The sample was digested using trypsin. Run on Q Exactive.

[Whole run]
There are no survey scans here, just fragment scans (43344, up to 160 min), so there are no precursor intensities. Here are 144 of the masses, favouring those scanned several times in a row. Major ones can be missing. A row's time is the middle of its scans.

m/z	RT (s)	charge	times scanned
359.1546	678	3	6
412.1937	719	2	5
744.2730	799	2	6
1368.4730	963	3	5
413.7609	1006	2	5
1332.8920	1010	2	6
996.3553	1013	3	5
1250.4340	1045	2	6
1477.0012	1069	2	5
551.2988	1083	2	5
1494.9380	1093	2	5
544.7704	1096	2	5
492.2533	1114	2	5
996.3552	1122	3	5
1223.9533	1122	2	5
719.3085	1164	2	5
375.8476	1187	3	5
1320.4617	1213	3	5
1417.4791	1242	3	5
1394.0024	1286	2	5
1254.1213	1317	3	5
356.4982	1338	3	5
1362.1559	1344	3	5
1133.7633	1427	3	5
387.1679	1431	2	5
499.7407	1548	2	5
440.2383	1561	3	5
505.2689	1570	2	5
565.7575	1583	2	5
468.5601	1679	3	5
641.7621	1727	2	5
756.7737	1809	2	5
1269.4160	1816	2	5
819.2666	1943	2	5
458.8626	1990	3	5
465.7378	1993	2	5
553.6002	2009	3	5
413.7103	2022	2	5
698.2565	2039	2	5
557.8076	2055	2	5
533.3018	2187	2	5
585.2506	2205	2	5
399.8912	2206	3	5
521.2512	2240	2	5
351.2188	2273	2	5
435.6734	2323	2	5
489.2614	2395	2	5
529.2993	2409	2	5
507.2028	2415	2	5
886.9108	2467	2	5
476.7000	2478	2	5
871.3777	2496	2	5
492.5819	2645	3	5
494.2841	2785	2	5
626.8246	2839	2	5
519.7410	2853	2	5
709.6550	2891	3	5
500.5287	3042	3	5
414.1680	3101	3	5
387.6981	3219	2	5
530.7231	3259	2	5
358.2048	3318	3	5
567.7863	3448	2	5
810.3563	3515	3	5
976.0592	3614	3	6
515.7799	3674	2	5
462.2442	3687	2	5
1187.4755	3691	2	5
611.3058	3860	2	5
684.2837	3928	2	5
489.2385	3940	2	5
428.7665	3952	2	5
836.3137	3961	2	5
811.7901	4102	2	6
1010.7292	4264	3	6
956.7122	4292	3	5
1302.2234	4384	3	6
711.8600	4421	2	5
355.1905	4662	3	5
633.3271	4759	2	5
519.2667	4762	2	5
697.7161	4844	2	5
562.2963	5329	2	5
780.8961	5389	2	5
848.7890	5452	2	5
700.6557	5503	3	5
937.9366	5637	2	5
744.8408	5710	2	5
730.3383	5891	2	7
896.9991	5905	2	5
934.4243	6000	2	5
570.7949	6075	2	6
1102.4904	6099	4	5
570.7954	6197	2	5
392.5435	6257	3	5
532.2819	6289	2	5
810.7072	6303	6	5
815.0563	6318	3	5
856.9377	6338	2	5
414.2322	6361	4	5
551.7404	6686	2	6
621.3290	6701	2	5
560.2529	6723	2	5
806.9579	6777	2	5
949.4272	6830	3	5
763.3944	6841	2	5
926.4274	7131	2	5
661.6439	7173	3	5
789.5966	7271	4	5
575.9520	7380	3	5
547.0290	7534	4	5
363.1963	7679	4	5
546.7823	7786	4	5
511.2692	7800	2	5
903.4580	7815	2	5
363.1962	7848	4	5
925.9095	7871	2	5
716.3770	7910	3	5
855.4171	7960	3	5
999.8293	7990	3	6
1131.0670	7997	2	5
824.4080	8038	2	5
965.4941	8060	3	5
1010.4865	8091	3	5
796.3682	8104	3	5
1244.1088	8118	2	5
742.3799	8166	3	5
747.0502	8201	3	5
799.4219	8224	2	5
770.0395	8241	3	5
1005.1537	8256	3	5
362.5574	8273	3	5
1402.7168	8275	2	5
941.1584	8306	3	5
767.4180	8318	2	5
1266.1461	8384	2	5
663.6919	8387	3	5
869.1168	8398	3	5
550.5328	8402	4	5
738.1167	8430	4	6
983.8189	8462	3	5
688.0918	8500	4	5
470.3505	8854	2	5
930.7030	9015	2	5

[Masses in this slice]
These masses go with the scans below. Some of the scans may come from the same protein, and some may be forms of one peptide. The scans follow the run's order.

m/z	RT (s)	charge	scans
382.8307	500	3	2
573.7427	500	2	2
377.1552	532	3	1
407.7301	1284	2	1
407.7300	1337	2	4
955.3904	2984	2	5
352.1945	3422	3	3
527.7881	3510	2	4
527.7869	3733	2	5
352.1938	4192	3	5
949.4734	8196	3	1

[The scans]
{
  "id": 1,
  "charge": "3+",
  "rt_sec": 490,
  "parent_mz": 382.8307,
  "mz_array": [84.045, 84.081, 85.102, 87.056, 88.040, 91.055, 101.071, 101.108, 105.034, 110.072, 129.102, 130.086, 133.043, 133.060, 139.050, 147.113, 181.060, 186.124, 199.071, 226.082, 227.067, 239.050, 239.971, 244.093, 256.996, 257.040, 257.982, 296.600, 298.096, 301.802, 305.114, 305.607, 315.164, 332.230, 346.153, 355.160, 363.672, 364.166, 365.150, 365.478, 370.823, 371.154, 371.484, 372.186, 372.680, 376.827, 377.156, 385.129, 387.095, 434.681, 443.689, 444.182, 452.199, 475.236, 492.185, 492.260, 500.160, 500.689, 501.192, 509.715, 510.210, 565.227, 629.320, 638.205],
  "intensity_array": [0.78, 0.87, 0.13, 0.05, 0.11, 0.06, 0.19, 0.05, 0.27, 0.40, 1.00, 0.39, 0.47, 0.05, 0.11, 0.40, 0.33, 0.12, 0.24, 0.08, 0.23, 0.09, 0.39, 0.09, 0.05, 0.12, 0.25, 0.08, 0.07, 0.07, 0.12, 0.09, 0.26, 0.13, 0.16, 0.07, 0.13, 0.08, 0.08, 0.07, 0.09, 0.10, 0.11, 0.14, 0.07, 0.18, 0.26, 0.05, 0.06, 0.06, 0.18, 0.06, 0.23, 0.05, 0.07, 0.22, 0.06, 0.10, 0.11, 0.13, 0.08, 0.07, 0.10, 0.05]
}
Peaks accounted for:
147.113  y1
332.230  y3
492.260  y4
629.320  y5
315.164  y5 2+
372.186  y6 2+
452.199  y7 2+
301.802  y7 3+
509.715  y8 2+
244.093  b2
500.689  b8 2+
129.102  y1-H2O
130.086  y1-NH3
475.236  y4-NH3
363.672  y6-NH3 2+
443.689  y7-NH3 2+
226.082  b2-H2O
227.067  b2-NH3
387.095  b3-NH3
500.160  b4-H2O
638.205  b5-NH3
101.071  a1
376.827  p-H2O 3+
377.156  p-NH3 3+
346.153  C(cam)GK internal
84.045  imm Q-NH3
84.081  imm K-NH3
87.056  imm N
88.040  imm D
101.108  imm K
110.072  imm H
133.043  imm C(cam)
501.192  b8 2+ iso1
Possible identities:
- QDC(cam)NHC(cam)GKK: 99%

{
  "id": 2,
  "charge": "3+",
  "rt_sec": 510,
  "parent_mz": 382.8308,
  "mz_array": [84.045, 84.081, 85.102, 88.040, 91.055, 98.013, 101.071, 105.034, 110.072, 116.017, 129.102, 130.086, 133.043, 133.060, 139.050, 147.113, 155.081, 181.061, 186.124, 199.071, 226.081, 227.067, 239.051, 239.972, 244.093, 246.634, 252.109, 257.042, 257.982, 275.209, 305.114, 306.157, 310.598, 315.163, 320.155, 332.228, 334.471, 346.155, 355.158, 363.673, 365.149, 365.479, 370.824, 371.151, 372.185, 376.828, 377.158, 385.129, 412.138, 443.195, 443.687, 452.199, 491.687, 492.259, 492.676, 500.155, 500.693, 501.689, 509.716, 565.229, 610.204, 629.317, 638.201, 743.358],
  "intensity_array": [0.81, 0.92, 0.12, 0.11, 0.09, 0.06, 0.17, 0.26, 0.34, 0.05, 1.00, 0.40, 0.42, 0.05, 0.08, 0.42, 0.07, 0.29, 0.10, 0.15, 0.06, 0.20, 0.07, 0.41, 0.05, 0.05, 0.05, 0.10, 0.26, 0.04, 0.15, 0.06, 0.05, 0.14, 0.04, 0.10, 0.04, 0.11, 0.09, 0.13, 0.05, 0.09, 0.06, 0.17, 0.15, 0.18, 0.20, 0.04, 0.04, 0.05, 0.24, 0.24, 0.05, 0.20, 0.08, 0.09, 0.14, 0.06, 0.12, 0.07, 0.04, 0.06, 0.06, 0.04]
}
Same precursor as scan 1 and at about the same time. Recurring here: scan 1's y1, y3, y4, y5, y5 2+, y6 2+, y7 2+ and y8 2+.
Peaks accounted for:
147.113  y1
275.209  y2
332.228  y3
492.259  y4
246.634  y4 2+
629.317  y5
315.163  y5 2+
743.358  y6
372.185  y6 2+
452.199  y7 2+
509.716  y8 2+
244.093  b2
500.693  b8 2+
129.102  y1-H2O
130.086  y1-NH3
363.673  y6-NH3 2+
443.687  y7-NH3 2+
226.081  b2-H2O
227.067  b2-NH3
500.155  b4-H2O
638.201  b5-NH3
491.687  b8-H2O 2+
101.071  a1
376.828  p-H2O 3+
377.158  p-NH3 3+
346.155  C(cam)GK internal
412.138  C(cam)NH internal
84.045  imm Q-NH3
84.081  imm K-NH3
88.040  imm D
110.072  imm H
133.043  imm C(cam)
Possible identities:
- QDC(cam)NHC(cam)GKK: 99%

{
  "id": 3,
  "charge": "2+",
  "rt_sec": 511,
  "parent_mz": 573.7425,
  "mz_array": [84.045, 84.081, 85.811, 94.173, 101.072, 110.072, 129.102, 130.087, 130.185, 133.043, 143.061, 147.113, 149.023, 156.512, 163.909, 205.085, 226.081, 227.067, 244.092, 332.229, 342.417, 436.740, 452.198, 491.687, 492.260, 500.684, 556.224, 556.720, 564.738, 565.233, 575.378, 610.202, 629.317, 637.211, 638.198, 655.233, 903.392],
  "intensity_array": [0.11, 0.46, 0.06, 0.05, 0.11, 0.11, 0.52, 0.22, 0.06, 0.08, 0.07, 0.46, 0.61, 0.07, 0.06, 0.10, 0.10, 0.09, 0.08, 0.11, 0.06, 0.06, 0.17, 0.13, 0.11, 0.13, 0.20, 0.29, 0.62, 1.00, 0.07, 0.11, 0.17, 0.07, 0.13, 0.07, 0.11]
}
Same neutral mass as scan 2, in a different charge state and at about the same time. The peaks in common include scan 2's b2, b8 2+, y1, y3, y4, y5 and y7 2+.
Peaks accounted for:
147.113  y1
332.229  y3
492.260  y4
629.317  y5
903.392  y7
452.198  y7 2+
244.092  b2
655.233  b5
500.684  b8 2+
129.102  y1-H2O
130.087  y1-NH3
226.081  b2-H2O
227.067  b2-NH3
637.211  b5-H2O
638.198  b5-NH3
491.687  b8-H2O 2+
101.072  a1
564.738  p-H2O 2+
565.233  p-NH3 2+
84.045  imm Q-NH3
84.081  imm K-NH3
110.072  imm H
133.043  imm C(cam)
Possible identities:
- QDC(cam)NHC(cam)GKK: 99%

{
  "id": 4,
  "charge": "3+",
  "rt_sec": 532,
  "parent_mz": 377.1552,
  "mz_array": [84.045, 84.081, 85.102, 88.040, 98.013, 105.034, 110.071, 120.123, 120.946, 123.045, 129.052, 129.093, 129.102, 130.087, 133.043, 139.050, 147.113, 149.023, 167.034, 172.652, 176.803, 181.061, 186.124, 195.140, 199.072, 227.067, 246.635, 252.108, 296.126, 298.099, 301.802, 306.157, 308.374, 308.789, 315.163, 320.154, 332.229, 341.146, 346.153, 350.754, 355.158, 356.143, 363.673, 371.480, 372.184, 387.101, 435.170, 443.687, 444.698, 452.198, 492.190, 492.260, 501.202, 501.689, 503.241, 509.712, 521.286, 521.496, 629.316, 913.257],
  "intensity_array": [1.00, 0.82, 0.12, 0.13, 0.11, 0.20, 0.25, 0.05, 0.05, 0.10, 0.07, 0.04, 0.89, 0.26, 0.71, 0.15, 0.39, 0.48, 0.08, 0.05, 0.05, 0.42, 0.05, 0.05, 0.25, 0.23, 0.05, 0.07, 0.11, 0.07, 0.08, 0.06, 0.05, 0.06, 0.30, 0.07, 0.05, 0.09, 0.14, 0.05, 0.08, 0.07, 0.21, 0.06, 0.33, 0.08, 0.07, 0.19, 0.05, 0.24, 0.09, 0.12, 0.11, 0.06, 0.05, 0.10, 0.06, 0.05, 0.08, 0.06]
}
Compared with scan 1, the neutral mass is about 17.03 Da lighter. Shared peaks include scan 1's y3, y4, y5, y5 2+, y6 2+, y7 2+, y7 3+ and y8 2+. Shifted by that mass: that scan's b2 to 227.067.
Peaks accounted for:
147.113  y1
332.229  y3
492.260  y4
246.635  y4 2+
629.316  y5
315.163  y5 2+
372.184  y6 2+
452.198  y7 2+
301.802  y7 3+
509.712  y8 2+
227.067  b2
387.101  b3
129.102  y1-H2O
130.087  y1-NH3
363.673  y6-NH3 2+
443.687  y7-NH3 2+
501.202  y8-NH3 2+
84.045  a1
199.072  a2
371.480  p-NH3 3+
186.124  GK internal
252.108  NH internal
298.099  HC(cam) internal
346.153  C(cam)GK internal
84.081  imm K-NH3
88.040  imm D
110.071  imm H
133.043  imm C(cam)
Possible identities:
- (pyro)-QDC(cam)NHC(cam)GKK: 99%

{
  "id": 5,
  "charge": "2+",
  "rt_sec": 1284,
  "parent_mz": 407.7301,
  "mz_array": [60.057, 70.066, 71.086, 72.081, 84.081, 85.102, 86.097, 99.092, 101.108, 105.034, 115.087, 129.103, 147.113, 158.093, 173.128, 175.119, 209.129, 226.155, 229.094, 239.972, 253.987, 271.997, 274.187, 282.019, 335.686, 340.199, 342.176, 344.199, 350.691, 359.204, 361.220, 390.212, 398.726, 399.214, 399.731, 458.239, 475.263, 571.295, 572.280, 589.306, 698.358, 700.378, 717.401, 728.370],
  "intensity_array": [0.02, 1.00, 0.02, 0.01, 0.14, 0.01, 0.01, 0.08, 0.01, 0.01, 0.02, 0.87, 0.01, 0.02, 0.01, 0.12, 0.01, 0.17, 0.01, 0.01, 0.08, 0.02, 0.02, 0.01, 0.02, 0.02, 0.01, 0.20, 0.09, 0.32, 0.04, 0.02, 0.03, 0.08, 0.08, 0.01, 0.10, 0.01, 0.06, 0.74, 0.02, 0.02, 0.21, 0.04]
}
Peaks accounted for:
175.119  y1
274.187  y2
361.220  y3
475.263  y4
589.306  y5
717.401  y6
359.204  y6 2+
226.155  b2
340.199  b3
158.093  y1-NH3
458.239  y4-NH3
571.295  y5-H2O
572.280  y5-NH3
700.378  y6-NH3
350.691  y6-NH3 2+
209.129  b2-NH3
398.726  p-H2O 2+
399.214  p-NH3 2+
229.094  NN internal
70.066  imm P
72.081  imm V
84.081  imm K-NH3
101.108  imm K
Possible identities:
- PKNNSVR: 99%

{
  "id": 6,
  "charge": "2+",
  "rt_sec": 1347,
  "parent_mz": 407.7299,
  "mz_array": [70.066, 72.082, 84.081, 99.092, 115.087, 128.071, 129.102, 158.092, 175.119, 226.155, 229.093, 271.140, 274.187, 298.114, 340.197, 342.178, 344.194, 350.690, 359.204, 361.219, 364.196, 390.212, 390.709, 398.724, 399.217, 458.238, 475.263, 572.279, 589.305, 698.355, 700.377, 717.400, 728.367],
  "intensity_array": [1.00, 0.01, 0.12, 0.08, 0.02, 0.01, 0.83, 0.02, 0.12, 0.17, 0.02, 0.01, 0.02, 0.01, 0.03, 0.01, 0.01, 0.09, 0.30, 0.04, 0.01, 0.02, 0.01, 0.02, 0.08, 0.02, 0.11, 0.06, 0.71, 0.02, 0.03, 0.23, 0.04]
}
Same precursor as scan 5. The peaks in common include scan 5's b3, y1, y2, y3, y4, y5, y6 and y6 2+.
Peaks accounted for:
175.119  y1
274.187  y2
361.219  y3
475.263  y4
589.305  y5
717.400  y6
359.204  y6 2+
226.155  b2
340.197  b3
271.140  b5 2+
158.092  y1-NH3
344.194  y3-NH3
458.238  y4-NH3
572.279  y5-NH3
700.377  y6-NH3
350.690  y6-NH3 2+
398.724  p-H2O 2+
399.217  p-NH3 2+
229.093  NN internal
70.066  imm P
72.082  imm V
84.081  imm K-NH3
Possible identities:
- PKNNSVR: 99%

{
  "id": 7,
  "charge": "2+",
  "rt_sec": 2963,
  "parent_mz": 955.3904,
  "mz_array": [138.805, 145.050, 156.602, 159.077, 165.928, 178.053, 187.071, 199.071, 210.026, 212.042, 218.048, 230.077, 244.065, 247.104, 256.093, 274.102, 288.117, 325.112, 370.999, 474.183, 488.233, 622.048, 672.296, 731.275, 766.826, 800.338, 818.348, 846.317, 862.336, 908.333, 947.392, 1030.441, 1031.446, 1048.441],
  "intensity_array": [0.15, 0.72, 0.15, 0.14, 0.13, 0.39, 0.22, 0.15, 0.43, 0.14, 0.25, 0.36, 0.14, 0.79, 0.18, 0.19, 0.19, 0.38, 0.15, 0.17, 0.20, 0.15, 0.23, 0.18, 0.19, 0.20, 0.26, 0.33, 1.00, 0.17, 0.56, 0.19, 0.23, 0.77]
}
Peaks accounted for:
247.104  y2
862.336  y8
187.071  b2
274.102  b3
474.183  b5
818.348  b8
947.392  b9
1048.441  b10
766.826  b15 2+
230.077  y2-NH3
256.093  b3-H2O
800.338  b8-H2O
159.077  a2
288.117  ASE internal
488.233  KEET internal
Possible identities:
- DASEASKEETPSENGMNN: 90%

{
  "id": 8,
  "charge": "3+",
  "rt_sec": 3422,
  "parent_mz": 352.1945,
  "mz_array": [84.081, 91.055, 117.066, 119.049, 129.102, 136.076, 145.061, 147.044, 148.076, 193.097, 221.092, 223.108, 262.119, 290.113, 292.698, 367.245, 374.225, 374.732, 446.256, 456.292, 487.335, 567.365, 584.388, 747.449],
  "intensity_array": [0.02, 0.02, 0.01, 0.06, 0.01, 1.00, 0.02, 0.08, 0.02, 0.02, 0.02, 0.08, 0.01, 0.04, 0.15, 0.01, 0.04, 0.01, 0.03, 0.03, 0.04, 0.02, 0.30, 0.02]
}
Peaks accounted for:
487.335  y4
584.388  y5
292.698  y5 2+
747.449  y6
374.225  y6 2+
446.256  y8 2+
221.092  b2
129.102  y1-H2O
567.365  y5-NH3
290.113  b3-H2O
193.097  a2
117.066  GS-CO internal
145.061  GS internal
367.245  PLR internal
84.081  imm K-NH3
136.076  imm Y
Possible identities:
- YGSYPLRAK: 99%

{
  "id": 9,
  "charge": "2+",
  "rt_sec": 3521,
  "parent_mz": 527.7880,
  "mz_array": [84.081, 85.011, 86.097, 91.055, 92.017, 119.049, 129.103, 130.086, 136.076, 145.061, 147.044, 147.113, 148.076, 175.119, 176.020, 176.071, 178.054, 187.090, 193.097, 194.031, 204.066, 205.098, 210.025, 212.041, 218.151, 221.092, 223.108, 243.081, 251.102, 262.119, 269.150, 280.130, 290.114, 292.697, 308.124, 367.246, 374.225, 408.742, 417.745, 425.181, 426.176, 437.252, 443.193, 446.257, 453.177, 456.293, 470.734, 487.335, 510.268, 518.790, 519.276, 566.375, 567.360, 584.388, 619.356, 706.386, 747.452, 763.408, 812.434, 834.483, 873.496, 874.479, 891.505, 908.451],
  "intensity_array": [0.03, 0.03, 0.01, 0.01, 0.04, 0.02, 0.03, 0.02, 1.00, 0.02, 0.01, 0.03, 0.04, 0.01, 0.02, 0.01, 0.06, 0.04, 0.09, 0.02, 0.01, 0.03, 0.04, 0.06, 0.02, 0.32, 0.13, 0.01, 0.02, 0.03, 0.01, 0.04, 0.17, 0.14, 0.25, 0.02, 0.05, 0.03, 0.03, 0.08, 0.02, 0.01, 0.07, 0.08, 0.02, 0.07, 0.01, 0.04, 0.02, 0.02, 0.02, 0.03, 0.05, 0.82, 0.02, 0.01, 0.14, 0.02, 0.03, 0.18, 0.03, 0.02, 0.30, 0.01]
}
Same neutral mass as scan 8, in a different charge state, but 2 min later. The peaks in common include that scan's b2, y4, y5, y5 2+, y6, y6 2+ and y8 2+.
Peaks accounted for:
147.113  y1
218.151  y2
487.335  y4
584.388  y5
292.697  y5 2+
747.452  y6
374.225  y6 2+
834.483  y7
417.745  y7 2+
891.505  y8
446.257  y8 2+
221.092  b2
308.124  b3
129.103  y1-H2O
130.086  y1-NH3
567.360  y5-NH3
408.742  y7-H2O 2+
873.496  y8-H2O
874.479  y8-NH3
437.252  y8-H2O 2+
290.114  b3-H2O
453.177  b4-H2O
193.097  a2
280.130  a3
519.276  p-NH3 2+
145.061  GS internal
223.108  SY-CO internal
251.102  SY internal
367.246  PLR internal
84.081  imm K-NH3
86.097  imm L/I
136.076  imm Y
Possible identities:
- YGSYPLRAK: 99%

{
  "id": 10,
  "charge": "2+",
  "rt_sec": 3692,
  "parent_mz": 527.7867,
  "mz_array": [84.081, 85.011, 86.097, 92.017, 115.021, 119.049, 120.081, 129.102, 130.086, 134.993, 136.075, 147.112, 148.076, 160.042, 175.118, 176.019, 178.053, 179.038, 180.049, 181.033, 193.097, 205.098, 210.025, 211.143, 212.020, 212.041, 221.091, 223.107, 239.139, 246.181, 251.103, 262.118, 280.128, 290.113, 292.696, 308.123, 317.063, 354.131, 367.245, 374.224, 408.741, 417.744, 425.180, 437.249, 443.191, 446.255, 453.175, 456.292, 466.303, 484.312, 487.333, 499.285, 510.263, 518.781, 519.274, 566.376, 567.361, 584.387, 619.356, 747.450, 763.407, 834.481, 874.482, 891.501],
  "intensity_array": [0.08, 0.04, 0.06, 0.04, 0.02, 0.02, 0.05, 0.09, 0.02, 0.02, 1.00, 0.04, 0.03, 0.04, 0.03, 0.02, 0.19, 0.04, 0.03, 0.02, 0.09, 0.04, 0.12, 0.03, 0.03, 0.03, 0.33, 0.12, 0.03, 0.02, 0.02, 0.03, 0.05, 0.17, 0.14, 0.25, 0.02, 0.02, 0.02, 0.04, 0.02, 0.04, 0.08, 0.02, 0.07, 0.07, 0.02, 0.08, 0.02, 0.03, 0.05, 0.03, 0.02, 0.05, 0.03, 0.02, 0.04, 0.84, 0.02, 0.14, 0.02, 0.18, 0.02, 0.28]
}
The same precursor as scan 9, but 3 min later. Recurring here: that scan's y5, y5 2+, y6, y6 2+, y7, y7 2+, y8 and y8 2+.
Peaks accounted for:
147.112  y1
487.333  y4
584.387  y5
292.696  y5 2+
747.450  y6
374.224  y6 2+
834.481  y7
417.744  y7 2+
891.501  y8
446.255  y8 2+
221.091  b2
308.123  b3
129.102  y1-H2O
130.086  y1-NH3
567.361  y5-NH3
408.741  y7-H2O 2+
874.482  y8-NH3
437.249  y8-H2O 2+
290.113  b3-H2O
453.175  b4-H2O
193.097  a2
280.128  a3
518.781  p-H2O 2+
519.274  p-NH3 2+
211.143  PL internal
223.107  SY-CO internal
251.103  SY internal
367.245  PLR internal
84.081  imm K-NH3
86.097  imm L/I
136.075  imm Y
Possible identities:
- YGSYPLRAK: 99%

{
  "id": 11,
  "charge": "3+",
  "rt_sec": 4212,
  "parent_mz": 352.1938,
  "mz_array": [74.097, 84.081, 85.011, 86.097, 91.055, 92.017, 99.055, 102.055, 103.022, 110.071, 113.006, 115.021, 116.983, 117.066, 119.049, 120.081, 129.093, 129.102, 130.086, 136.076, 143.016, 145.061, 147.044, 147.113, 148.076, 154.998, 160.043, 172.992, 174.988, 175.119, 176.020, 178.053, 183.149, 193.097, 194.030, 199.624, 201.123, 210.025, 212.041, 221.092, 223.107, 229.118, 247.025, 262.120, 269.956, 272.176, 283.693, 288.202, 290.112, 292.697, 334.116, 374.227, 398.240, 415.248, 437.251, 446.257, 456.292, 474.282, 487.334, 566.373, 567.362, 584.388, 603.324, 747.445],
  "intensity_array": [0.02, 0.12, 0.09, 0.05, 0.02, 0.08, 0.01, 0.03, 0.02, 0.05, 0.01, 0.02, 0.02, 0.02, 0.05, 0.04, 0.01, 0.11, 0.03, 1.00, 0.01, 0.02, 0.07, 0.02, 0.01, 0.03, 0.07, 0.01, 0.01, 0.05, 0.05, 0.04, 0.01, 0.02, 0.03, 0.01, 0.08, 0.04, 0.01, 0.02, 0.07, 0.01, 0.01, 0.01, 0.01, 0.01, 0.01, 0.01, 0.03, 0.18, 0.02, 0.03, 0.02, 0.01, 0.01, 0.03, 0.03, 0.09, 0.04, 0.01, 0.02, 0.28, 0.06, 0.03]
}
The same neutral mass as scan 10, at another charge, but 9 min later. The peaks in common include scan 10's b2, y1, y4, y5, y5 2+, y6, y6 2+ and y8 2+.
Peaks accounted for:
147.113  y1
487.334  y4
584.388  y5
292.697  y5 2+
747.445  y6
374.227  y6 2+
446.257  y8 2+
221.092  b2
129.102  y1-H2O
130.086  y1-NH3
201.123  y2-NH3
567.362  y5-NH3
437.251  y8-H2O 2+
290.112  b3-H2O
193.097  a2
117.066  GS-CO internal
145.061  GS internal
84.081  imm K-NH3
86.097  imm L/I
136.076  imm Y
Possible identities:
- YGSYPLRAK: 99%

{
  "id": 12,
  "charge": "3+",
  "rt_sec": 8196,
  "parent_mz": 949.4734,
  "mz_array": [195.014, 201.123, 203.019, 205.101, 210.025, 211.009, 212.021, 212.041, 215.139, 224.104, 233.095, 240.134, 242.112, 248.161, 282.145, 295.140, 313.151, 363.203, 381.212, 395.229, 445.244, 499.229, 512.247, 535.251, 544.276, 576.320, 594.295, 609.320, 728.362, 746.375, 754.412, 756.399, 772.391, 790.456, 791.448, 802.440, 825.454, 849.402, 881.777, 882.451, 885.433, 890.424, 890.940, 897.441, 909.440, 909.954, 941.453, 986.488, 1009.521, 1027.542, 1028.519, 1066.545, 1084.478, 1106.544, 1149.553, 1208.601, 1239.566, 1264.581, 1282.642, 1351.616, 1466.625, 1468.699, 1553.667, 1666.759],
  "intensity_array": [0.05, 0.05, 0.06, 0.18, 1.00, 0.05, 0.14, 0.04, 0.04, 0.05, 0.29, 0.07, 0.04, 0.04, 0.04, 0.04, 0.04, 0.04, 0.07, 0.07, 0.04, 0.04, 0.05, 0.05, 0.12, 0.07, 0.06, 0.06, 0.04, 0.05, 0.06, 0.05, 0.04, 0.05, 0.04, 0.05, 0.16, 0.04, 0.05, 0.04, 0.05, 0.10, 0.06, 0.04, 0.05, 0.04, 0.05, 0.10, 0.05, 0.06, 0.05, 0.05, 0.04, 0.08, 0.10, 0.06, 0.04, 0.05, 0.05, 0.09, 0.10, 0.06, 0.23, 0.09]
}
Peaks accounted for:
1553.667  y12
1666.759  y13
890.424  y14 2+
1208.601  y20 2+
576.320  b5-H2O
Possible identities:
- LFLGYSATLTIIENICM(ox)SEDERRR: 60%

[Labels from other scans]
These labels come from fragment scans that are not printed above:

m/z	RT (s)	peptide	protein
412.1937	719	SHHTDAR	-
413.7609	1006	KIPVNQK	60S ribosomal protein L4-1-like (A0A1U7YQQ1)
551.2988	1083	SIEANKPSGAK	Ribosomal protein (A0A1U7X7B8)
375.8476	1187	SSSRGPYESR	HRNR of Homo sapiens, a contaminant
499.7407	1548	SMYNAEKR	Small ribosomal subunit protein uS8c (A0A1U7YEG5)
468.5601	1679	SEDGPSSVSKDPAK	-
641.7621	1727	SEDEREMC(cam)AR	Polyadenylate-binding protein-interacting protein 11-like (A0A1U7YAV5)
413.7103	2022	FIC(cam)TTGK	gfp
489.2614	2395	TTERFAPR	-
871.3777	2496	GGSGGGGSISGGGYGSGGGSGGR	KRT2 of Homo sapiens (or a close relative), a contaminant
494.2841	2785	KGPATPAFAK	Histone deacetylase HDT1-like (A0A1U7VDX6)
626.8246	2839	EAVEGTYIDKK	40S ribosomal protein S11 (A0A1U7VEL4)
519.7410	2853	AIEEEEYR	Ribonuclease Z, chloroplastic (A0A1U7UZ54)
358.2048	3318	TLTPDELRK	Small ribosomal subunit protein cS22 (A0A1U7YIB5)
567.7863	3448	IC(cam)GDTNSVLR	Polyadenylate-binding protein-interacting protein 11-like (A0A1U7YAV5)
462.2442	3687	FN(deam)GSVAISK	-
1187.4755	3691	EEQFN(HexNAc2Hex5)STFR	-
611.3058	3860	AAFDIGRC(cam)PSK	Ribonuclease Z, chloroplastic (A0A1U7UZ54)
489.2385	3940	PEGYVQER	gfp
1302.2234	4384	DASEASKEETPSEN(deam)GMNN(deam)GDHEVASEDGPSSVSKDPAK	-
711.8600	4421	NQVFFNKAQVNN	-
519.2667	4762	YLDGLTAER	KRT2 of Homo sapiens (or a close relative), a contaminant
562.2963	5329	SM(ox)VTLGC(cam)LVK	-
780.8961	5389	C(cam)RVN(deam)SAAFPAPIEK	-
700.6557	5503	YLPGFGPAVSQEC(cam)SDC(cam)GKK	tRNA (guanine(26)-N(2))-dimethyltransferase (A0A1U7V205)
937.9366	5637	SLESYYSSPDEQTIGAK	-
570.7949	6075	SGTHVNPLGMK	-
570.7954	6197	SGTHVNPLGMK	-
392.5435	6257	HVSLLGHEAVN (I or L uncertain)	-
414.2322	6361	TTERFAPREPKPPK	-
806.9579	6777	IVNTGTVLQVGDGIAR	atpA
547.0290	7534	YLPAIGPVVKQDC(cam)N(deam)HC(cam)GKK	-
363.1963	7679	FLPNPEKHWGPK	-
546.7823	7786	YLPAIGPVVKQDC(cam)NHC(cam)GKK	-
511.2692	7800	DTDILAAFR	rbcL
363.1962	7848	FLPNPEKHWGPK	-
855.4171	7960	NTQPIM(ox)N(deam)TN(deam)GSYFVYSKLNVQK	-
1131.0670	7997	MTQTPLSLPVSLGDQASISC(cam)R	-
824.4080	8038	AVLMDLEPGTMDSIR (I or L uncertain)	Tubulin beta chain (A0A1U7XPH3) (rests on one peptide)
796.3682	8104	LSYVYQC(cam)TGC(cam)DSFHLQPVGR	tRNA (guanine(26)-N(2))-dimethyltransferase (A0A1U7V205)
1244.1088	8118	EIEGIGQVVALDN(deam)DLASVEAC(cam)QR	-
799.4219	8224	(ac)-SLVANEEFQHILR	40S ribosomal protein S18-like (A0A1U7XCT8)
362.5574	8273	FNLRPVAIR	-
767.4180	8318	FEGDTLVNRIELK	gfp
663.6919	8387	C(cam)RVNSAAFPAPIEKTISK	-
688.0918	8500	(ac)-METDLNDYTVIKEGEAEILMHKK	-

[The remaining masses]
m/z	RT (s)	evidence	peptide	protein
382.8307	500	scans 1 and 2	QDC(cam)NHC(cam)GKK	-
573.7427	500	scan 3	QDC(cam)NHC(cam)GKK	-
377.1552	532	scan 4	(pyro)-QDC(cam)NHC(cam)GKK	-
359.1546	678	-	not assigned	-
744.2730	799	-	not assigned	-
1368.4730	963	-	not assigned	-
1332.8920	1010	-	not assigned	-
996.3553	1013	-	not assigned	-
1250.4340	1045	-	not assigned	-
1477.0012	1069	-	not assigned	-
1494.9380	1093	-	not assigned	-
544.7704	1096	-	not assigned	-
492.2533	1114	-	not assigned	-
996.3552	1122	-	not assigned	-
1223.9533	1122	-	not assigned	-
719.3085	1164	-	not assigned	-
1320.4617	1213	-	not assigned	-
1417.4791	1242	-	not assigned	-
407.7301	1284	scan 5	PKNNSVR	-
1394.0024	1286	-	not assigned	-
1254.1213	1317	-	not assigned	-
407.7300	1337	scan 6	PKNNSVR	-
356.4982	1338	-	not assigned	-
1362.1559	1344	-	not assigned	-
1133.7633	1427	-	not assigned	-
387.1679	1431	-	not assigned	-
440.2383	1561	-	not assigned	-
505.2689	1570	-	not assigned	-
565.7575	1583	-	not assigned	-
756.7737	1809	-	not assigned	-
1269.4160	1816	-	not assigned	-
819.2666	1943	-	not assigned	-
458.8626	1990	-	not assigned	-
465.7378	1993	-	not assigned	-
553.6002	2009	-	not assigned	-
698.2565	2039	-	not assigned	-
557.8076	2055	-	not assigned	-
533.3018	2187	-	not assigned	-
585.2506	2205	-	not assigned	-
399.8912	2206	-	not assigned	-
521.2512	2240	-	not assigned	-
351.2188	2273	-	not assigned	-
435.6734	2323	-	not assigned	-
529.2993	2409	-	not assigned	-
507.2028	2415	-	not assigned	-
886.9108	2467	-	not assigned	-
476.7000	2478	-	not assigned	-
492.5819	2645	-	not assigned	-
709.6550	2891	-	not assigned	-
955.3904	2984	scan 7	DASEASKEETPSENGMNN	-
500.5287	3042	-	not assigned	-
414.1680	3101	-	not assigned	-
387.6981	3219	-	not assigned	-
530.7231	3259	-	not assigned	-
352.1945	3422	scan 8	YGSYPLRAK	-
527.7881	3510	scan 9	YGSYPLRAK	-
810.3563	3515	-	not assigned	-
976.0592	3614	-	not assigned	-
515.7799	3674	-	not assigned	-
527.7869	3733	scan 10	YGSYPLRAK	-
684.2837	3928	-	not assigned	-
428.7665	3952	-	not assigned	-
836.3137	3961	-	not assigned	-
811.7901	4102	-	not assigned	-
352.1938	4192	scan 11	YGSYPLRAK	-
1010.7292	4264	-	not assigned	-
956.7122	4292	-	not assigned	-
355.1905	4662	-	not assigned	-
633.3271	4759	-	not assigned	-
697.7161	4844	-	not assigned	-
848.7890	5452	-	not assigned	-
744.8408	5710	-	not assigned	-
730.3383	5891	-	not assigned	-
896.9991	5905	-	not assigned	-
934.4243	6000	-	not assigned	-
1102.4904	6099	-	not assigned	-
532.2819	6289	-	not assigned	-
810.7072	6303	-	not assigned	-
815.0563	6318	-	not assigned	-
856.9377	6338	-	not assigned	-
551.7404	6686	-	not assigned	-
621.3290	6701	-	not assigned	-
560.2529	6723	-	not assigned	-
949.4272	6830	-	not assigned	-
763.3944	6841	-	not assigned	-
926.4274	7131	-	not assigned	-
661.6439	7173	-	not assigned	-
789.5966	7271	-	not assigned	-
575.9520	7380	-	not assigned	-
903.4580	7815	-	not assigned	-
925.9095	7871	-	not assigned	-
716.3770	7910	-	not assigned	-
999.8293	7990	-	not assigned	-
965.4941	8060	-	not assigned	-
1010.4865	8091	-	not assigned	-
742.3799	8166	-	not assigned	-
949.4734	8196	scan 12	LFLGYSATLTIIENICM(ox)SEDERRR (uncertain)	-
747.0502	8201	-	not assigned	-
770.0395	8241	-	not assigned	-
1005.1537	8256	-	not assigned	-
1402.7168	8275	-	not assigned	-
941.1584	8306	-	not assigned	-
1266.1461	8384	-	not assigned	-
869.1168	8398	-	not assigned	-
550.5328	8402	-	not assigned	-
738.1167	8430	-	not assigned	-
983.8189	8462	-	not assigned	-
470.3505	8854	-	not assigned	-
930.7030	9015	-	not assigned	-